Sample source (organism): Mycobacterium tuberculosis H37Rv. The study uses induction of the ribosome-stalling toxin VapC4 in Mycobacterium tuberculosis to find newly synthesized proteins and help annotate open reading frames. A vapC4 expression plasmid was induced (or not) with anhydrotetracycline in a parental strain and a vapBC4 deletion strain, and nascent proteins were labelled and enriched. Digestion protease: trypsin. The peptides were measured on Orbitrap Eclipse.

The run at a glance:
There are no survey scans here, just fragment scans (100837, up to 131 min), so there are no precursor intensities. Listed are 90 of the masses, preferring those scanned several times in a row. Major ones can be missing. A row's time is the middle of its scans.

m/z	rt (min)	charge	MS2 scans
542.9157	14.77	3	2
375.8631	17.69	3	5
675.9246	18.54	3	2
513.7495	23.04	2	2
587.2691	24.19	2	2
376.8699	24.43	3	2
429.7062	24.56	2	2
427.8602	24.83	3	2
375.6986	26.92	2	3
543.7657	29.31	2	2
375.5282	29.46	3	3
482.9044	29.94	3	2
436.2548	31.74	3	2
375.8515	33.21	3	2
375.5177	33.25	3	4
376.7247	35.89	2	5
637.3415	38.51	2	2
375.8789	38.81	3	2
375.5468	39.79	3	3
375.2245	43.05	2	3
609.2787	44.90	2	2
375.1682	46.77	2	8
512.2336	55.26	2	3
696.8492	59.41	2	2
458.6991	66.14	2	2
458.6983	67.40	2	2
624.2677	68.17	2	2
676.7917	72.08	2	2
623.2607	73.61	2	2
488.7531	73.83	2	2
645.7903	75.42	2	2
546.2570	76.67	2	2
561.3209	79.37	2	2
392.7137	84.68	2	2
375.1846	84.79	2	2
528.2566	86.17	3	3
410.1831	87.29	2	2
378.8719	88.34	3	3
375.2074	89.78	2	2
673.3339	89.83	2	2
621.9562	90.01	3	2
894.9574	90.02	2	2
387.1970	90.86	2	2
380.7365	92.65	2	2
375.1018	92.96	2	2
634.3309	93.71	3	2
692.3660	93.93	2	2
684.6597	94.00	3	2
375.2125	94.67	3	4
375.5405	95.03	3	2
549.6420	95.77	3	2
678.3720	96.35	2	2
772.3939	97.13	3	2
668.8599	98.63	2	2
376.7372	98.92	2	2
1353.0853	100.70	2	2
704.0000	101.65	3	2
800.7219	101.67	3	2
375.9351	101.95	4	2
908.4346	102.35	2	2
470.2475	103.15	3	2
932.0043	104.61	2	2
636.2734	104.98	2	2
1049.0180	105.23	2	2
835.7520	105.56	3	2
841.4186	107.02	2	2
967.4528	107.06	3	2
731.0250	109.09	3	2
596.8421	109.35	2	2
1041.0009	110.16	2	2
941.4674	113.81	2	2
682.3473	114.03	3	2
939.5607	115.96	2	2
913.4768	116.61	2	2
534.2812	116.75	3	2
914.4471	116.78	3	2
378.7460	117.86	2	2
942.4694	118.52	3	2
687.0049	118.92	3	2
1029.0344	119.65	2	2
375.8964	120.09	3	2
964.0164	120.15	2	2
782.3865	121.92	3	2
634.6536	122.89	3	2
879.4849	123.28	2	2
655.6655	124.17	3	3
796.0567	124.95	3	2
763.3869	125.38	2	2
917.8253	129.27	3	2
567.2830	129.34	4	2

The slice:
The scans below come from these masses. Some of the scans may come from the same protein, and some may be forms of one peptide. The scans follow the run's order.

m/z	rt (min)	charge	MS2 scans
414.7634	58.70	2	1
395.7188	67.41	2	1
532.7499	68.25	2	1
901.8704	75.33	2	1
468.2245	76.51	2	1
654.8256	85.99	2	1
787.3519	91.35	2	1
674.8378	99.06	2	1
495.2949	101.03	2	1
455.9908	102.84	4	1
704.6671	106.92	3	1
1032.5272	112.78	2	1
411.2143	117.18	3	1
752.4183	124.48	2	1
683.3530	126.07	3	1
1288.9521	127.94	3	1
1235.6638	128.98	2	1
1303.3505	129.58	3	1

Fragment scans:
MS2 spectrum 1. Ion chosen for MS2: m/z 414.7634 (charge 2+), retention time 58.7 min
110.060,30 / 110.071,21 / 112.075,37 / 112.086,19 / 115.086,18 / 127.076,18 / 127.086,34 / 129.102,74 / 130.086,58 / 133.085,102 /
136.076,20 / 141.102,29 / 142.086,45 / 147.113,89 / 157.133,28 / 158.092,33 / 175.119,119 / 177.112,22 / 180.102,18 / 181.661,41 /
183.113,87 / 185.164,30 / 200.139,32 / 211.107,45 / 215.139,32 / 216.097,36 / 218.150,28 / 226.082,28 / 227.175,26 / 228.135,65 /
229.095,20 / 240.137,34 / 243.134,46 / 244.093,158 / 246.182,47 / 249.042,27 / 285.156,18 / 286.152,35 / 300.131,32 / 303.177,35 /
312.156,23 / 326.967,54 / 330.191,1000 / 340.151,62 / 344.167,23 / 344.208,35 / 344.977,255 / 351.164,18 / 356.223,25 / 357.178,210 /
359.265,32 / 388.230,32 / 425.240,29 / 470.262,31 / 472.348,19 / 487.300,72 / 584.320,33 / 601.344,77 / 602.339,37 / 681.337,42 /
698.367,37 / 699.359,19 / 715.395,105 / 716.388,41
Matched peaks: 129.102 is y1-H2O; 130.086 is y1-NH3; 147.113 is y1; 200.139 is a2; 211.107 is b2-NH3; 228.135 is b2; 246.182 is y2; 340.151 is b3-NH3; 357.178 is b3; 359.265 is y3; 470.262 is b4; 472.348 is y4
Possible identities:
1. INELLVK (99%)

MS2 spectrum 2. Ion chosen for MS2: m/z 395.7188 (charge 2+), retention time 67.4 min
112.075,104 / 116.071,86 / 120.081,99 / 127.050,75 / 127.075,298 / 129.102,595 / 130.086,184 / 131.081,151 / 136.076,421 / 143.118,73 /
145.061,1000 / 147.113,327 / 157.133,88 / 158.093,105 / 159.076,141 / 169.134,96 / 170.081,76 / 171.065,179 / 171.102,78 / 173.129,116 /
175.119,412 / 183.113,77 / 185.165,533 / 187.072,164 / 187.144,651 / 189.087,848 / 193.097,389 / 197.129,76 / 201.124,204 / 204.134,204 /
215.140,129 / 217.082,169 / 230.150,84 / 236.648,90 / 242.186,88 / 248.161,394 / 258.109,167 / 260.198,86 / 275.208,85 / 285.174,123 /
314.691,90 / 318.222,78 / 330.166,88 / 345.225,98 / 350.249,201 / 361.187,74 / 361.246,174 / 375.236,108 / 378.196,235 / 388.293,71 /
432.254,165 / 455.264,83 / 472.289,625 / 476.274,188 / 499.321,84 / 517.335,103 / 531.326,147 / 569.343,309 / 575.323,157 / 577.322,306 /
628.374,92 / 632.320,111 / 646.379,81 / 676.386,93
Matched peaks: 127.050 is b2-H2O; 129.102 is y1-H2O; 130.086 is y1-NH3; 145.061 is b2; 147.113 is y1; 275.208 is y2; 314.691 is y5-H2O^2+; 388.293 is y3; 499.321 is y4-H2O; 517.335 is y4; 628.374 is y5-H2O; 646.379 is y5
Possible identities:
1. GSEELKK (85%)

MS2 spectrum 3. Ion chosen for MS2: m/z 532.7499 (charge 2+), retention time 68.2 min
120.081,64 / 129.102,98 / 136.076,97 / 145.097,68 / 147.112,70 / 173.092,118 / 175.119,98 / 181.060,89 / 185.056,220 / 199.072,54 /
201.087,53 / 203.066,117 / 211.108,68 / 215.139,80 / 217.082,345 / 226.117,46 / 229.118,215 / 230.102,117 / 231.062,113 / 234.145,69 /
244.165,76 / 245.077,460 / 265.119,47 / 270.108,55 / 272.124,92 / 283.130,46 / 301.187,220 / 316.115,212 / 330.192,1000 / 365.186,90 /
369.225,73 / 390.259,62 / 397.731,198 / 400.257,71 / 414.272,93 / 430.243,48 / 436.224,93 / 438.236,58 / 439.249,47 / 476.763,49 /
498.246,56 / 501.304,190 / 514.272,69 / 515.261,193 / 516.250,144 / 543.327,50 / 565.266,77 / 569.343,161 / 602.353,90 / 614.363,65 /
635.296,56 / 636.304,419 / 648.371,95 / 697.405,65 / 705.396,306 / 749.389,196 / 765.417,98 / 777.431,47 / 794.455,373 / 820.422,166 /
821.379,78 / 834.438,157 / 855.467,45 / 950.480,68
Matched peaks: 120.081 is immonium F; 129.102 is y1-H2O; 147.112 is y1; 203.066 is a2; 231.062 is b2; 244.165 is y2; 301.187 is y3; 400.257 is y4; 501.304 is y5; 648.371 is y6; 705.396 is y7; 834.438 is y8
Possible identities:
1. DDEGFTVGPK (99%)
Probable second peptide in the scan: ATDYALTPGR [z=2] - 173.092 is b2; 175.119 is y1; 430.243 is y4; 543.327 is y5; 614.363 is y6; 777.431 is y7

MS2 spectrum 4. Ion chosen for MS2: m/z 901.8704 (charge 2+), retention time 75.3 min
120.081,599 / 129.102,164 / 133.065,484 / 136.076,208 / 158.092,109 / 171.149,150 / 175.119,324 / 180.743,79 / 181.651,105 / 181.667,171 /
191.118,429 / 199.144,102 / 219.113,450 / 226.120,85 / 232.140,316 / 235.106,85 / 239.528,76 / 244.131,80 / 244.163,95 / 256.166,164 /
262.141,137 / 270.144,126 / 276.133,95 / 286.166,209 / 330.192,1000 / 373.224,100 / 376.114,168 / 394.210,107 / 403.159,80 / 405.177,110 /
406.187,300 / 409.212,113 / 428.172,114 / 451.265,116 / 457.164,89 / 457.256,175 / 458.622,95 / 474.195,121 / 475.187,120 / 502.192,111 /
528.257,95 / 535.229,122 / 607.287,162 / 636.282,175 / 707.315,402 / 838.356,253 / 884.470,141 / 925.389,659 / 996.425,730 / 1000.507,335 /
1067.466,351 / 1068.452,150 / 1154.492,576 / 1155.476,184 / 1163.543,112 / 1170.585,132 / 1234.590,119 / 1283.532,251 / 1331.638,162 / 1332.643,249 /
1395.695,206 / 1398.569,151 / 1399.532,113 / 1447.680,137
Matched peaks: 120.081 is immonium F; 158.092 is y1-NH3; 175.119 is y1; 191.118 is a2; 219.113 is b2; 405.177 is b4; 406.187 is y3; 502.192 is b5-H2O; 535.229 is y4; 636.282 is y5; 707.315 is y6; 838.356 is y7; 925.389 is y8; 996.425 is y9; 1067.466 is y10; 1154.492 is y11; 1283.532 is y12; 1398.569 is y13
Possible identities:
1. FAADDESAASMATEAC[Carbamidomethyl]R (99%)

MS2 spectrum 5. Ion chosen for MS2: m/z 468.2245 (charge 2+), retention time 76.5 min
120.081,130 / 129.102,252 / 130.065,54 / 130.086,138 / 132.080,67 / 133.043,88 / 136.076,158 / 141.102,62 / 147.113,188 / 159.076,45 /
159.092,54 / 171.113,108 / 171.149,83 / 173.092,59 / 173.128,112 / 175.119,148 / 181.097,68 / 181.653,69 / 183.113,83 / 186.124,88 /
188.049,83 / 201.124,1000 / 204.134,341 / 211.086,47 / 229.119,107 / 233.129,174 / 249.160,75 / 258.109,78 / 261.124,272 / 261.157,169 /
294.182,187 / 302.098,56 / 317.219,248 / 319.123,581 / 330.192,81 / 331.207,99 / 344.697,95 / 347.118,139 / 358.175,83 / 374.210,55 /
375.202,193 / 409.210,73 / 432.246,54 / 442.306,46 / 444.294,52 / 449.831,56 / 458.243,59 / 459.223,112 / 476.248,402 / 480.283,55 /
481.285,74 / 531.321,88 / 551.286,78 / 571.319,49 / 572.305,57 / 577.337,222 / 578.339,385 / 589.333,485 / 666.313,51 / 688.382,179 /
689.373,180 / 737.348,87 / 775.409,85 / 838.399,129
Matched peaks: 129.102 is y1-H2O; 130.086 is y1-NH3; 133.043 is a1; 147.113 is y1; 159.092 is immonium W; 186.124 is y2-H2O; 204.134 is y2; 261.157 is y3; 319.123 is a2; 347.118 is b2; 358.175 is y4-NH3; 375.202 is y4; 458.243 is y5-H2O; 459.223 is p-H2O^2+; 476.248 is y5; 571.319 is y6-H2O; 572.305 is y6-NH3; 589.333 is y6; 775.409 is y7
Possible identities:
1. C[Carbamidomethyl]WITNGGK (99%)

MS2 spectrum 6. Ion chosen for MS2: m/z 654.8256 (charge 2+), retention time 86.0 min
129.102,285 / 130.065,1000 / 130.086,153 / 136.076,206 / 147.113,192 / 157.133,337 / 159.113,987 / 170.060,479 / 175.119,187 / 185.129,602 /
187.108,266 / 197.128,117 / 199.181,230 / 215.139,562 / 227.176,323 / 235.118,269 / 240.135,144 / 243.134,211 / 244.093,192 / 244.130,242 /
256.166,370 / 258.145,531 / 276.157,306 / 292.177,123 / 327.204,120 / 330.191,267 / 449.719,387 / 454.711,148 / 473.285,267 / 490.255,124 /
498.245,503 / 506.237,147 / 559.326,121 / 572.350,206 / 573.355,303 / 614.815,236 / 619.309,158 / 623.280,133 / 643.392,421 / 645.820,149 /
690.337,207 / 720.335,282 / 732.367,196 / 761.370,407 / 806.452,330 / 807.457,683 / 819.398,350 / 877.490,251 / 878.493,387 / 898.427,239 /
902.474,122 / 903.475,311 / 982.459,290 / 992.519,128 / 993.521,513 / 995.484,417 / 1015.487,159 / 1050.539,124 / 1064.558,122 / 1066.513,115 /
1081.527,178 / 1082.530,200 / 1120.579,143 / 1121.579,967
Matched peaks: 129.102 is y1-H2O; 130.086 is y1-NH3; 147.113 is y1; 215.139 is a2; 243.134 is b2; 258.145 is y2-H2O; 276.157 is y2; 449.719 is y8^2+; 490.255 is y4; 498.245 is y9^2+; 506.237 is int(PHAAE); 645.820 is p-H2O^2+; 690.337 is y6; 761.370 is y7; 819.398 is b8; 898.427 is y8; 995.484 is y9; 1015.487 is b10-H2O; 1066.513 is y10
Possible identities:
1. EIAPHAAEVDEK (99%)
Probable second peptide in the scan: SVGADAYAVAVQR [z=2] - 175.119 is y1; 187.108 is b2; 244.130 is b3; 473.285 is y4; 572.350 is y5; 643.392 is y6; 806.452 is y7; 877.490 is y8; 992.519 is y9; 1120.579 is y11

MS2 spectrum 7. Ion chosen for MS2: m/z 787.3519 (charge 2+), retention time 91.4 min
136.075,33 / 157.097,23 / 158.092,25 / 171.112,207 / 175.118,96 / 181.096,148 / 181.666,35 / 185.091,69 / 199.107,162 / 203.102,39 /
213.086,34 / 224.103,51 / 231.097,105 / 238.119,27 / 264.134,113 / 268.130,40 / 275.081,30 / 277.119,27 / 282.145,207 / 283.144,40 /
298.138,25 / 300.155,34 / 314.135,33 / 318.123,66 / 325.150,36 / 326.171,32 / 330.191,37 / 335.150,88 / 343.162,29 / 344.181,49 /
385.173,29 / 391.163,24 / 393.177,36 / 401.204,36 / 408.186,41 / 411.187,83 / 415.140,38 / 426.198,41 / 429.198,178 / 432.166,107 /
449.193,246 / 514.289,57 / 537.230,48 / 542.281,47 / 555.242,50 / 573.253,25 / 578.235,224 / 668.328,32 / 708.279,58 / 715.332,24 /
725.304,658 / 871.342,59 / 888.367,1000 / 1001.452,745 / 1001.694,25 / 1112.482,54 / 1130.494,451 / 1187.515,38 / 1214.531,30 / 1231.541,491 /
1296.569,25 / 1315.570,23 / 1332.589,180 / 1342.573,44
Matched peaks: 136.075 is immonium Y; 157.097 is int(SP-CO); 158.092 is y1-NH3; 171.112 is int(PT-CO); 175.118 is y1; 181.096 is int(PT-H2O); 185.091 is int(SP); 199.107 is int(PT); 203.102 is int(TT); 213.086 is int(TE-H2O); 224.103 is b3-H2O; 231.097 is int(TE); 275.081 is int(NC[Carbamidomethyl]); 277.119 is int(FE); 282.145 is int(PTT-H2O); 300.155 is int(PTT); 318.123 is y2-NH3; 325.150 is b4-H2O; 326.171 is int(TEL-H2O); 335.150 is y2; 343.162 is b4; 344.181 is int(TEL); 391.163 is int(FEN); 426.198 is b5-H2O; 429.198 is int(PTTE); 432.166 is y3-NH3; 449.193 is y3; 542.281 is int(PTTEL); 555.242 is b6-H2O; 573.253 is b6; 578.235 is y4; 668.328 is b7-H2O; 708.279 is y5-NH3; 725.304 is y5; 871.342 is y6-NH3; 888.367 is y6; 1001.452 is y7; 1112.482 is y8-H2O; 1130.494 is y8; 1231.541 is y9; 1315.570 is y10-NH3; 1332.589 is y10
Possible identities:
1. GSPTTELYFENC[Carbamidomethyl]R (99%)

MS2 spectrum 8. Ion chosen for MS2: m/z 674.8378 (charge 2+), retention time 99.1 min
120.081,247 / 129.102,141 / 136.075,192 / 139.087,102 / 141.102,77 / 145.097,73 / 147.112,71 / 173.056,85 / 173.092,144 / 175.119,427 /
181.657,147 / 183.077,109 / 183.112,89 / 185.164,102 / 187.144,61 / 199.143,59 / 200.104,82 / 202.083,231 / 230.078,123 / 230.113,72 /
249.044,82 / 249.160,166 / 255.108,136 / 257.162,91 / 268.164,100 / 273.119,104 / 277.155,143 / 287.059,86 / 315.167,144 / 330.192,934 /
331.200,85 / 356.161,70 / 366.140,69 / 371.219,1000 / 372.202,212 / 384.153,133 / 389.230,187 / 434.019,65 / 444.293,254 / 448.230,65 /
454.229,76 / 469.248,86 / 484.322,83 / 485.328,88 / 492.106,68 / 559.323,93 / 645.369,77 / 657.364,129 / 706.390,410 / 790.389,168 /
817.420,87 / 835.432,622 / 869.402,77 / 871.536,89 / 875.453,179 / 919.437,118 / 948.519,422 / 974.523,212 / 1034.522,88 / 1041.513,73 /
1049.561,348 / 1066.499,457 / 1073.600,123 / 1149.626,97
Matched peaks: none made
Possible identities: no confident match

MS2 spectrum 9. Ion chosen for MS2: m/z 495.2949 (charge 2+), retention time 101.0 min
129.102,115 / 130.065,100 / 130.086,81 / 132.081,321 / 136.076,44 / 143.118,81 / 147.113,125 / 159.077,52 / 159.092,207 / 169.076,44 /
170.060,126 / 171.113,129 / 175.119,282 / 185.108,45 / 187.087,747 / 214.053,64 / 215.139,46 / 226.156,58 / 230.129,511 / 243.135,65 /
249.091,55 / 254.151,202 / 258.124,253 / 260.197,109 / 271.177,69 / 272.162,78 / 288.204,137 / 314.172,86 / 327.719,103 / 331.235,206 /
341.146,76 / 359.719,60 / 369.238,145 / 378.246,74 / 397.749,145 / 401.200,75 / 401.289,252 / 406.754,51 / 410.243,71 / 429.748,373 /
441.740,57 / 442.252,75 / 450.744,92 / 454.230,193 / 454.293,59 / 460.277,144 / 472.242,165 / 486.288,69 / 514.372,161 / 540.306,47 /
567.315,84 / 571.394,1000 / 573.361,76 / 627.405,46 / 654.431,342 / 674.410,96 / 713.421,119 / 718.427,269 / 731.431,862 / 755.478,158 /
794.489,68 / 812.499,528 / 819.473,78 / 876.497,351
Matched peaks: 143.118 is a2; 171.113 is b2; 175.119 is y1; 254.151 is b3-H2O; 271.177 is y2-NH3; 272.162 is b3; 288.204 is y2; 327.719 is y6-CH4SO^2+; 359.719 is y6^2+; 378.246 is y7-CH4SO^2+; 401.289 is y3; 410.243 is y7^2+; 429.748 is y8-H2O^2+; 486.288 is p-H2O^2+; 514.372 is y4; 571.394 is y5; 654.431 is y6-CH4SO; 718.427 is y6; 755.478 is y7-CH4SO; 812.499 is y8-CH4SO; 819.473 is y7; 876.497 is y8
Possible identities:
1. LGTM[Oxidation]GLILR (99%)
Probable second peptide in the scan: AWGTIEALK [z=2] - 147.113 is y1; 258.124 is b2; 260.197 is y2; 331.235 is y3; 460.277 is y4; 573.361 is y5; 674.410 is y6; 731.431 is y7

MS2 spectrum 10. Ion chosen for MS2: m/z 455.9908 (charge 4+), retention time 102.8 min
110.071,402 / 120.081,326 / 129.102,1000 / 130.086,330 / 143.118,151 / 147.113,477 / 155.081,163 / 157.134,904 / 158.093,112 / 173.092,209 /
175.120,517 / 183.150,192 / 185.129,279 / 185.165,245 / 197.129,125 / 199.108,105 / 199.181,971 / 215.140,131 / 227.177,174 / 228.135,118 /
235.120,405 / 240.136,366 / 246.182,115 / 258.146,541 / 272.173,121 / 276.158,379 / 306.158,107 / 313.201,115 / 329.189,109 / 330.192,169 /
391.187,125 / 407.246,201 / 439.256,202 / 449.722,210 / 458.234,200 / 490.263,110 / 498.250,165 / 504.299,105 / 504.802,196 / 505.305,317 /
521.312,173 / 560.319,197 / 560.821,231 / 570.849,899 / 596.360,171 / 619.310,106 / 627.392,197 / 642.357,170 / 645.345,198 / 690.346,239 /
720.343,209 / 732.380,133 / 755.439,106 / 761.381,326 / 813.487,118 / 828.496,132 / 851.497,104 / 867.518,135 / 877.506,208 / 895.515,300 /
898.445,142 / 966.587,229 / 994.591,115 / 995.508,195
Against scan 6, this peptide measures about 512.30 Da heavier. Shared peaks include that scan's y1, y2, y4, y6, y7, y8, y8^2+ and y9^2+. Shifted by that mass: that scan's b2 to 755.439 (b7 here).
Matched peaks: 110.071 is immonium H; 129.102 is y1-H2O; 130.086 is y1-NH3; 147.113 is y1; 157.134 is a2; 185.129 is b2; 258.146 is y2-H2O; 276.158 is y2; 306.158 is int(APH); 329.189 is int(AEK); 391.187 is y3; 449.722 is y8^2+; 458.234 is int(AEKE); 490.263 is y4; 498.250 is y9^2+; 619.310 is y5; 642.357 is b6; 690.346 is y6; 755.439 is b7; 761.381 is y7; 898.445 is y8; 995.508 is y9
Possible identities:
1. ALAEKEIAPHAAEVDEK (99%)

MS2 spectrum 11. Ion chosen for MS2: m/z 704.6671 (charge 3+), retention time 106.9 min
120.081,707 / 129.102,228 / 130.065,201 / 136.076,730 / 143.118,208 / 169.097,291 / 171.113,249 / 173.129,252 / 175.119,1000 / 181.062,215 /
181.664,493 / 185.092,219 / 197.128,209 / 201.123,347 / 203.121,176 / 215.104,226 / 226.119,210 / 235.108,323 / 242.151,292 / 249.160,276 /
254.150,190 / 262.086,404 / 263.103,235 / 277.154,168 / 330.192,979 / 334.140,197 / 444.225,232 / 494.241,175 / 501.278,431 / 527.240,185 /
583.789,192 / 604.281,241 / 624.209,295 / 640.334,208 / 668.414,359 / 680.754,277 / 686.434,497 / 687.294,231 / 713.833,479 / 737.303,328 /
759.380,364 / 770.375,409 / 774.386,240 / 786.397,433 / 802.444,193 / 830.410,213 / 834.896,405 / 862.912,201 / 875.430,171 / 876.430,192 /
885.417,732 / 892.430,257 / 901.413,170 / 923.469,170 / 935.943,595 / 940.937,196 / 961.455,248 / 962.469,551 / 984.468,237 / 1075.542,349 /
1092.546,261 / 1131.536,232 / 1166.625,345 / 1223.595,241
Matched peaks: 120.081 is immonium F; 136.076 is immonium Y; 175.119 is y1; 444.225 is y4; 494.241 is y8^2+; 713.833 is y11^2+; 770.375 is y12^2+; 834.896 is b14^2+; 885.417 is y14^2+; 935.943 is y15^2+; 984.468 is y16^2+
Possible identities:
1. GSPTTELYFENC[Carbamidomethyl]RIPGDR (90%)

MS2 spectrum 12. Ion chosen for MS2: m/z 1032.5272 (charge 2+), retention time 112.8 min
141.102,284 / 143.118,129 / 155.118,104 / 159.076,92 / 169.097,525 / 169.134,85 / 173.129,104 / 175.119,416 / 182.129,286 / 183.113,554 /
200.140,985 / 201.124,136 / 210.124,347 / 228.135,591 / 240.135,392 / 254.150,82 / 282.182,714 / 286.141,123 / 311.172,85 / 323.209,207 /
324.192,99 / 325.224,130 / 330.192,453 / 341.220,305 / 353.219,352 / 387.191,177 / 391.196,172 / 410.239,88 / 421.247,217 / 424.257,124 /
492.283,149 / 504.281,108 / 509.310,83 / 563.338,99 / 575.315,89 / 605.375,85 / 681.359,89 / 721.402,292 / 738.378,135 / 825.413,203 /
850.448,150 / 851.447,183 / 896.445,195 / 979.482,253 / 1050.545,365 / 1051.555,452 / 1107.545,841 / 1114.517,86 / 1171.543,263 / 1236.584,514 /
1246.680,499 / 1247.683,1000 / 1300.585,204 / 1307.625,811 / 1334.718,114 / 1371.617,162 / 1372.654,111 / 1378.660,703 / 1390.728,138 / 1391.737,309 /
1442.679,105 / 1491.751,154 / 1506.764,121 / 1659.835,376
Matched peaks: 175.119 is y1; 200.140 is a2; 210.124 is b2-H2O; 228.135 is b2; 282.182 is int(LPA); 323.209 is b3-H2O; 324.192 is b3-NH3; 341.220 is b3; 353.219 is int(PALA); 391.196 is y3; 421.247 is b4-NH3; 424.257 is int(PALAA); 492.283 is b5-NH3; 504.281 is y4; 509.310 is b5; 575.315 is y5; 605.375 is b6-NH3; 738.378 is y6; 825.413 is y7; 896.445 is y8; 979.482 is y9-CH4SO; 1107.545 is y11-CH4SO; 1114.517 is y10; 1171.543 is y11; 1236.584 is y12-CH4SO; 1300.585 is y12; 1307.625 is y13-CH4SO; 1371.617 is y13; 1378.660 is y14-CH4SO; 1442.679 is y14; 1491.751 is y15-CH4SO; 1659.835 is y17-CH4SO
Possible identities:
1. QVLPALAAEGAM[Oxidation]ASYALSER (99%)
Probable second peptide in the scan: VTGLDADGSPVSIEGTGLFAR [z=2] - 201.124 is b2; 721.402 is y7; 850.448 is y8; 1246.680 is y12; 1390.728 is y14

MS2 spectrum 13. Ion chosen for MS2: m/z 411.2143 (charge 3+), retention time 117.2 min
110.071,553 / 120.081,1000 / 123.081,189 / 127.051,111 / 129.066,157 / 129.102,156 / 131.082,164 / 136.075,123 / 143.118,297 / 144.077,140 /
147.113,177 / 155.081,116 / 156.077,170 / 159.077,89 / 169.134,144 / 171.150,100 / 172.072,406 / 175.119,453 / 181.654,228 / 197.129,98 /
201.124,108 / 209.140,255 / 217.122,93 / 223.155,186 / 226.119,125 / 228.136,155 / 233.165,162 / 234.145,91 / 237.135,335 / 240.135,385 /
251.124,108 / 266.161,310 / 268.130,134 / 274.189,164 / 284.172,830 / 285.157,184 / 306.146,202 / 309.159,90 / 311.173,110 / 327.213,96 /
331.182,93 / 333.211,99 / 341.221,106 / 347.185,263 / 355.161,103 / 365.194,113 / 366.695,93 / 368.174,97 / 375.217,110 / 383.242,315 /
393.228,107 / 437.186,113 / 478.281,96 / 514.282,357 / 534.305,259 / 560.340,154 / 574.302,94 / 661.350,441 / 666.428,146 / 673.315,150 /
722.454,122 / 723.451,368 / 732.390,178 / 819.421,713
Matched peaks: 110.071 is immonium H; 120.081 is immonium F; 129.066 is b2; 129.102 is y1-H2O; 147.113 is y1; 266.161 is y2-H2O; 284.172 is y2; 285.157 is int(NGI); 306.146 is int(SAF); 331.182 is y5^2+; 366.695 is y6^2+; 368.174 is int(MVH); 383.242 is y3; 437.186 is int(SAFM); 514.282 is y4; 661.350 is y5; 732.390 is y6; 819.421 is y7
Possible identities:
1. GANGISAFMVHK (99%)

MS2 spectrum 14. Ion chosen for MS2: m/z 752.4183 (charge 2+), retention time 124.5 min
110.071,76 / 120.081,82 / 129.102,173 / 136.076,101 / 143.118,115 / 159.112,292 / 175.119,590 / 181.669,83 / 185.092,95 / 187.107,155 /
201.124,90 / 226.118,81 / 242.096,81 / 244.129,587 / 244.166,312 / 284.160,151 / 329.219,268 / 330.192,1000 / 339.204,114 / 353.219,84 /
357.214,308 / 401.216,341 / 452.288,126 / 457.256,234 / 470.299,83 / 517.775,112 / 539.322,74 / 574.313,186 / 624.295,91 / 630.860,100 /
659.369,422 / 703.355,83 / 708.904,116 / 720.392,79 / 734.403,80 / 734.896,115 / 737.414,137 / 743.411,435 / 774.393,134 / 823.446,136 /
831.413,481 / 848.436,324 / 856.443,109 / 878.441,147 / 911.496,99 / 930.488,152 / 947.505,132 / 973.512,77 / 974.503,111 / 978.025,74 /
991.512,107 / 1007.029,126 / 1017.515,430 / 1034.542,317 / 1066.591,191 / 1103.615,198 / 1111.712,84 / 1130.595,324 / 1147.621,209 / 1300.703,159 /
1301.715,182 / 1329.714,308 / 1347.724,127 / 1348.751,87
Matched peaks: 136.076 is immonium Y; 159.112 is a2; 175.119 is y1; 187.107 is b2; 201.124 is int(LS); 226.118 is b3-H2O; 244.129 is b3; 329.219 is a4; 339.204 is b4-H2O; 357.214 is b4; 401.216 is y3; 452.288 is b5-H2O; 470.299 is b5; 517.775 is y9^2+; 539.322 is b6-H2O; 574.313 is y10^2+; 630.860 is y11^2+; 659.369 is y12^2+; 703.355 is y5-NH3; 708.904 is y13^2+; 720.392 is y5; 743.411 is p-H2O^2+; 774.393 is y6-NH3; 831.413 is y7-NH3; 848.436 is y7; 930.488 is y8-NH3; 947.505 is b10; 1017.515 is y9-NH3; 1034.542 is y9; 1103.615 is b11; 1130.595 is y10-NH3; 1147.621 is y10; 1300.703 is y12-NH3; 1301.715 is a13; 1329.714 is b13
Possible identities:
1. SVGLLSVGAYRPER (99%)

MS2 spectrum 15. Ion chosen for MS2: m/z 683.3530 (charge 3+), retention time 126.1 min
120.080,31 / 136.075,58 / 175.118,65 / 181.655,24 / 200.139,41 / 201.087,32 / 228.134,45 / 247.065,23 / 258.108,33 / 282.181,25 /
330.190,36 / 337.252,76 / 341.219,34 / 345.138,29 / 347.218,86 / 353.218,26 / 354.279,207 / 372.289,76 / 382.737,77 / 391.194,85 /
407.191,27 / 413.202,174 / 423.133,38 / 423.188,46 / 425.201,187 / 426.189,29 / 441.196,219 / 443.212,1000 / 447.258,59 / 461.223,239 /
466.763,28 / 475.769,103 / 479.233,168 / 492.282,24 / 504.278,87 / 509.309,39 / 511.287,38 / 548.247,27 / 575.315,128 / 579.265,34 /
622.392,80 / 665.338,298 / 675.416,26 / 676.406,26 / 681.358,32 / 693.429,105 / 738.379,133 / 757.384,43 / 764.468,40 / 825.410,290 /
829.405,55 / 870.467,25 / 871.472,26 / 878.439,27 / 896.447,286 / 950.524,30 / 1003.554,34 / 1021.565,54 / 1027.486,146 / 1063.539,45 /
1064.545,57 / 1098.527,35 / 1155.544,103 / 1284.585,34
Relative to scan 12, this peptide measures about 16.00 Da lighter. Recurring here: that scan's b5, y1, y3, y4, y5, y6, y7 and y8. Moved by the same mass: that scan's y10 to 1098.527, y11 to 1155.544, y12 to 1284.585.
Matched peaks: 136.075 is immonium Y; 175.118 is y1; 200.139 is a2; 228.134 is b2; 258.108 is int(AEG); 282.181 is int(LPA); 341.219 is b3; 353.218 is int(PALA); 391.194 is y3; 492.282 is b5-NH3; 504.278 is y4; 509.309 is b5; 575.315 is y5; 622.392 is b6; 675.416 is b7-H2O; 676.406 is b7-NH3; 693.429 is b7; 738.379 is y6; 764.468 is b8; 825.410 is y7; 878.439 is y8-H2O; 896.447 is y8; 950.524 is b10; 1003.554 is b11-H2O; 1021.565 is b11; 1027.486 is y9; 1098.527 is y10; 1155.544 is y11; 1284.585 is y12
Possible identities:
1. QVLPALAAEGAMASYALSER (99%)

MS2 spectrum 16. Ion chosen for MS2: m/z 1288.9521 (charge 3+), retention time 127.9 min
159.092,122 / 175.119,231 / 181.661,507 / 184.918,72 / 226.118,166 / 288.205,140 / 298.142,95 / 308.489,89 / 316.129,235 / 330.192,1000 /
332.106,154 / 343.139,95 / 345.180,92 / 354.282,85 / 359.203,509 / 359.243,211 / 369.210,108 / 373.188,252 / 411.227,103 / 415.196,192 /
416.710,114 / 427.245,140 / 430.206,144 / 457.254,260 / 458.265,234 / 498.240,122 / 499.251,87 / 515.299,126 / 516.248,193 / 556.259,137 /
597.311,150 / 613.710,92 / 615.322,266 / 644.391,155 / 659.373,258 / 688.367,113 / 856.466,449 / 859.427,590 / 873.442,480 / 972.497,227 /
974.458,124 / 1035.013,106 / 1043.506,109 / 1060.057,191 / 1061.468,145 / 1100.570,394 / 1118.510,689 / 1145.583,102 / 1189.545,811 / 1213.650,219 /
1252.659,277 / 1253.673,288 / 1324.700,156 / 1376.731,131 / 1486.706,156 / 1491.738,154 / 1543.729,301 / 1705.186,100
Matched peaks: 175.119 is y1; 288.205 is y2; 332.106 is b3; 359.243 is y3; 373.188 is int(PFQ); 430.206 is int(PFQG); 859.427 is y8; 974.458 is y9; 1035.013 is y21-NH3^2+; 1043.506 is y21^2+; 1061.468 is y10; 1118.510 is y11; 1189.545 is y12; 1486.706 is y15; 1543.729 is y16
Possible identities:
1. GNC[Carbamidomethyl]FIFADGAAAVVVGETPFQGIGPTVAGSDGEQADAIR (90%)
Probable second peptide in the scan: TVWEVVSDGLDYIQVGQTEVPSR [z=2] - 359.203 is y3; 516.248 is b4; 688.367 is y6; 873.442 is y8; 1100.570 is y10; 1213.650 is y11; 1491.738 is y13

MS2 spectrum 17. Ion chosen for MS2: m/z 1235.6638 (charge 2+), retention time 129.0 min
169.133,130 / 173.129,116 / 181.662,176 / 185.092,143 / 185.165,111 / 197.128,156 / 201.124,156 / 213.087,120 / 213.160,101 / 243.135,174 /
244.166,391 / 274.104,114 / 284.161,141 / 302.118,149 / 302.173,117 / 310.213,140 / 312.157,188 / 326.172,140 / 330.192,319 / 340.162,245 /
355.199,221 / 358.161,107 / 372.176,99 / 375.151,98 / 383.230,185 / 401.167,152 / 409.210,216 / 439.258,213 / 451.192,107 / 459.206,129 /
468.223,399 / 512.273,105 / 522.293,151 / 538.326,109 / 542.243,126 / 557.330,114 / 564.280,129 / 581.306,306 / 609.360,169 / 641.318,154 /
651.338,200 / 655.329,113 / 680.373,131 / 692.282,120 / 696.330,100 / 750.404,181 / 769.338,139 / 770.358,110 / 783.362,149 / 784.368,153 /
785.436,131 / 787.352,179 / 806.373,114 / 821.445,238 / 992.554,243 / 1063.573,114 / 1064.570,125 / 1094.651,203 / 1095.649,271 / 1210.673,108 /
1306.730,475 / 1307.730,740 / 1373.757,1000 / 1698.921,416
Matched peaks: 173.129 is a2; 201.124 is b2; 284.161 is b3-H2O; 302.173 is b3; 326.172 is int(PID); 358.161 is int(VEE); 372.176 is int(EEL); 383.230 is b4-H2O; 439.258 is int(LPID); 459.206 is int(TVEE); 512.273 is b5-H2O; 641.318 is b6-H2O; 992.554 is y10; 1373.757 is y14; 1698.921 is y17
Possible identities:
1. TVTVEELPIDPANVAAYAAVTGLR (60%)

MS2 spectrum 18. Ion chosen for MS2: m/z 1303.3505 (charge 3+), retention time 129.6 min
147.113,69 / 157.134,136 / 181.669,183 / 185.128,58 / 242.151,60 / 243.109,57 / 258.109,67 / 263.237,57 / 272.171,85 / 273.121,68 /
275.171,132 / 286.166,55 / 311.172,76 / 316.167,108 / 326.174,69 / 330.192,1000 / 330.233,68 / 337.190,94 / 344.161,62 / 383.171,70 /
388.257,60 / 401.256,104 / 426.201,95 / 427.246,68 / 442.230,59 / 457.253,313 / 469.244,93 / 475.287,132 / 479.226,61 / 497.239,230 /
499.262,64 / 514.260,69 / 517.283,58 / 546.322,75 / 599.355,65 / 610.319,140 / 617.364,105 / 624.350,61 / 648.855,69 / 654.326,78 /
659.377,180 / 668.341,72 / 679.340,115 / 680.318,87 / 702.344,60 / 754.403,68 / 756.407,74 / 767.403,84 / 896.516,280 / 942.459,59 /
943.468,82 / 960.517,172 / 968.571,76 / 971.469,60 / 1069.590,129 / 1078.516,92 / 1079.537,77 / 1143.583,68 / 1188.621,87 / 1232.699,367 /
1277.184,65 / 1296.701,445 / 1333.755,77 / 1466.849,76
Matched peaks: 147.113 is y1; 157.134 is a2; 185.128 is b2; 242.151 is int(AGL); 243.109 is int(NAG); 258.109 is int(AAD); 273.121 is int(SNA); 275.171 is y3; 337.190 is int(PPAA); 344.161 is int(PM[Oxidation]V); 388.257 is y4; 475.287 is y5; 497.239 is b6-NH3; 514.260 is b6; 546.322 is y6; 599.355 is y7-H2O; 610.319 is b7-NH3; 617.364 is y7; 648.855 is y14^2+; 754.403 is y16-H2O^2+; 767.403 is b9-H2O; 896.516 is y10-CH4SO; 960.517 is y10; 971.469 is b11; 1232.699 is y14-CH4SO; 1296.701 is y14; 1333.755 is y15-CH4SO
Possible identities:
1. ALSNAGLSAADIDGVIVTTNTHFLQTPPAAPM[Oxidation]VAASLGAK at M+1 (85%)

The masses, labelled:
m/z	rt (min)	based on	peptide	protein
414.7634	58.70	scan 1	INELLVK	fabH
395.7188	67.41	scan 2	GSEELKK	fadE25
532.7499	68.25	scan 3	DDEGFTVGPK	fadE25
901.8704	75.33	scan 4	FAADDESAASMATEAC[Carbamidomethyl]R	fabH
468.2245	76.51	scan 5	C[Carbamidomethyl]WITNGGK	fadE25
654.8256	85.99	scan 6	EIAPHAAEVDEK	fadE25
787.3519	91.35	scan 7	GSPTTELYFENC[Carbamidomethyl]R	fadE25
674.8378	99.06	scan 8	no label	-
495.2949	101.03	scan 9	LGTM[Oxidation]GLILR	fadE25
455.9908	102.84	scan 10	ALAEKEIAPHAAEVDEK	fadE25
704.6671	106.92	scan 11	GSPTTELYFENC[Carbamidomethyl]RIPGDR	fadE25
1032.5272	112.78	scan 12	QVLPALAAEGAM[Oxidation]ASYALSER	fadE25
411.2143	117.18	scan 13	GANGISAFMVHK	fadE25
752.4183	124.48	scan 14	SVGLLSVGAYRPER	fabH
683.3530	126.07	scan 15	QVLPALAAEGAMASYALSER	fadE25
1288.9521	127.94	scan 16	GNC[Carbamidomethyl]FIFADGAAAVVVGETPFQGIGPTVAGSDGEQADAIR	fabH
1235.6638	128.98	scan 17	TVTVEELPIDPANVAAYAAVTGLR (uncertain)	htdX, if the peptide is right
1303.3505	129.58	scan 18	ALSNAGLSAADIDGVIVTTNTHFLQTPPAAPM[Oxidation]VAASLGAK at M+1	fabH

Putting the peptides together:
- Scans 1, 4, 14, 16 and 18: 5 peptides of Mycobacterial beta-ketoacyl-[acyl-carrier-protein] synthase III (fabH, P9WNG3). These scans cover residues 12-25, 54-70, 72-111, 162-200 and 264-270 of its 335 residues.
- Scans 2, 3, 5, 6, 7, 9, 10, 11, 12, 13 and 15: 10 peptides of Probable acyl-CoA dehydrogenase FadE25 (fadE25, P9WQG1). These scans cover residues 28-44, 102-137, 164-171, 186-207 and 215-232 of its 389 residues.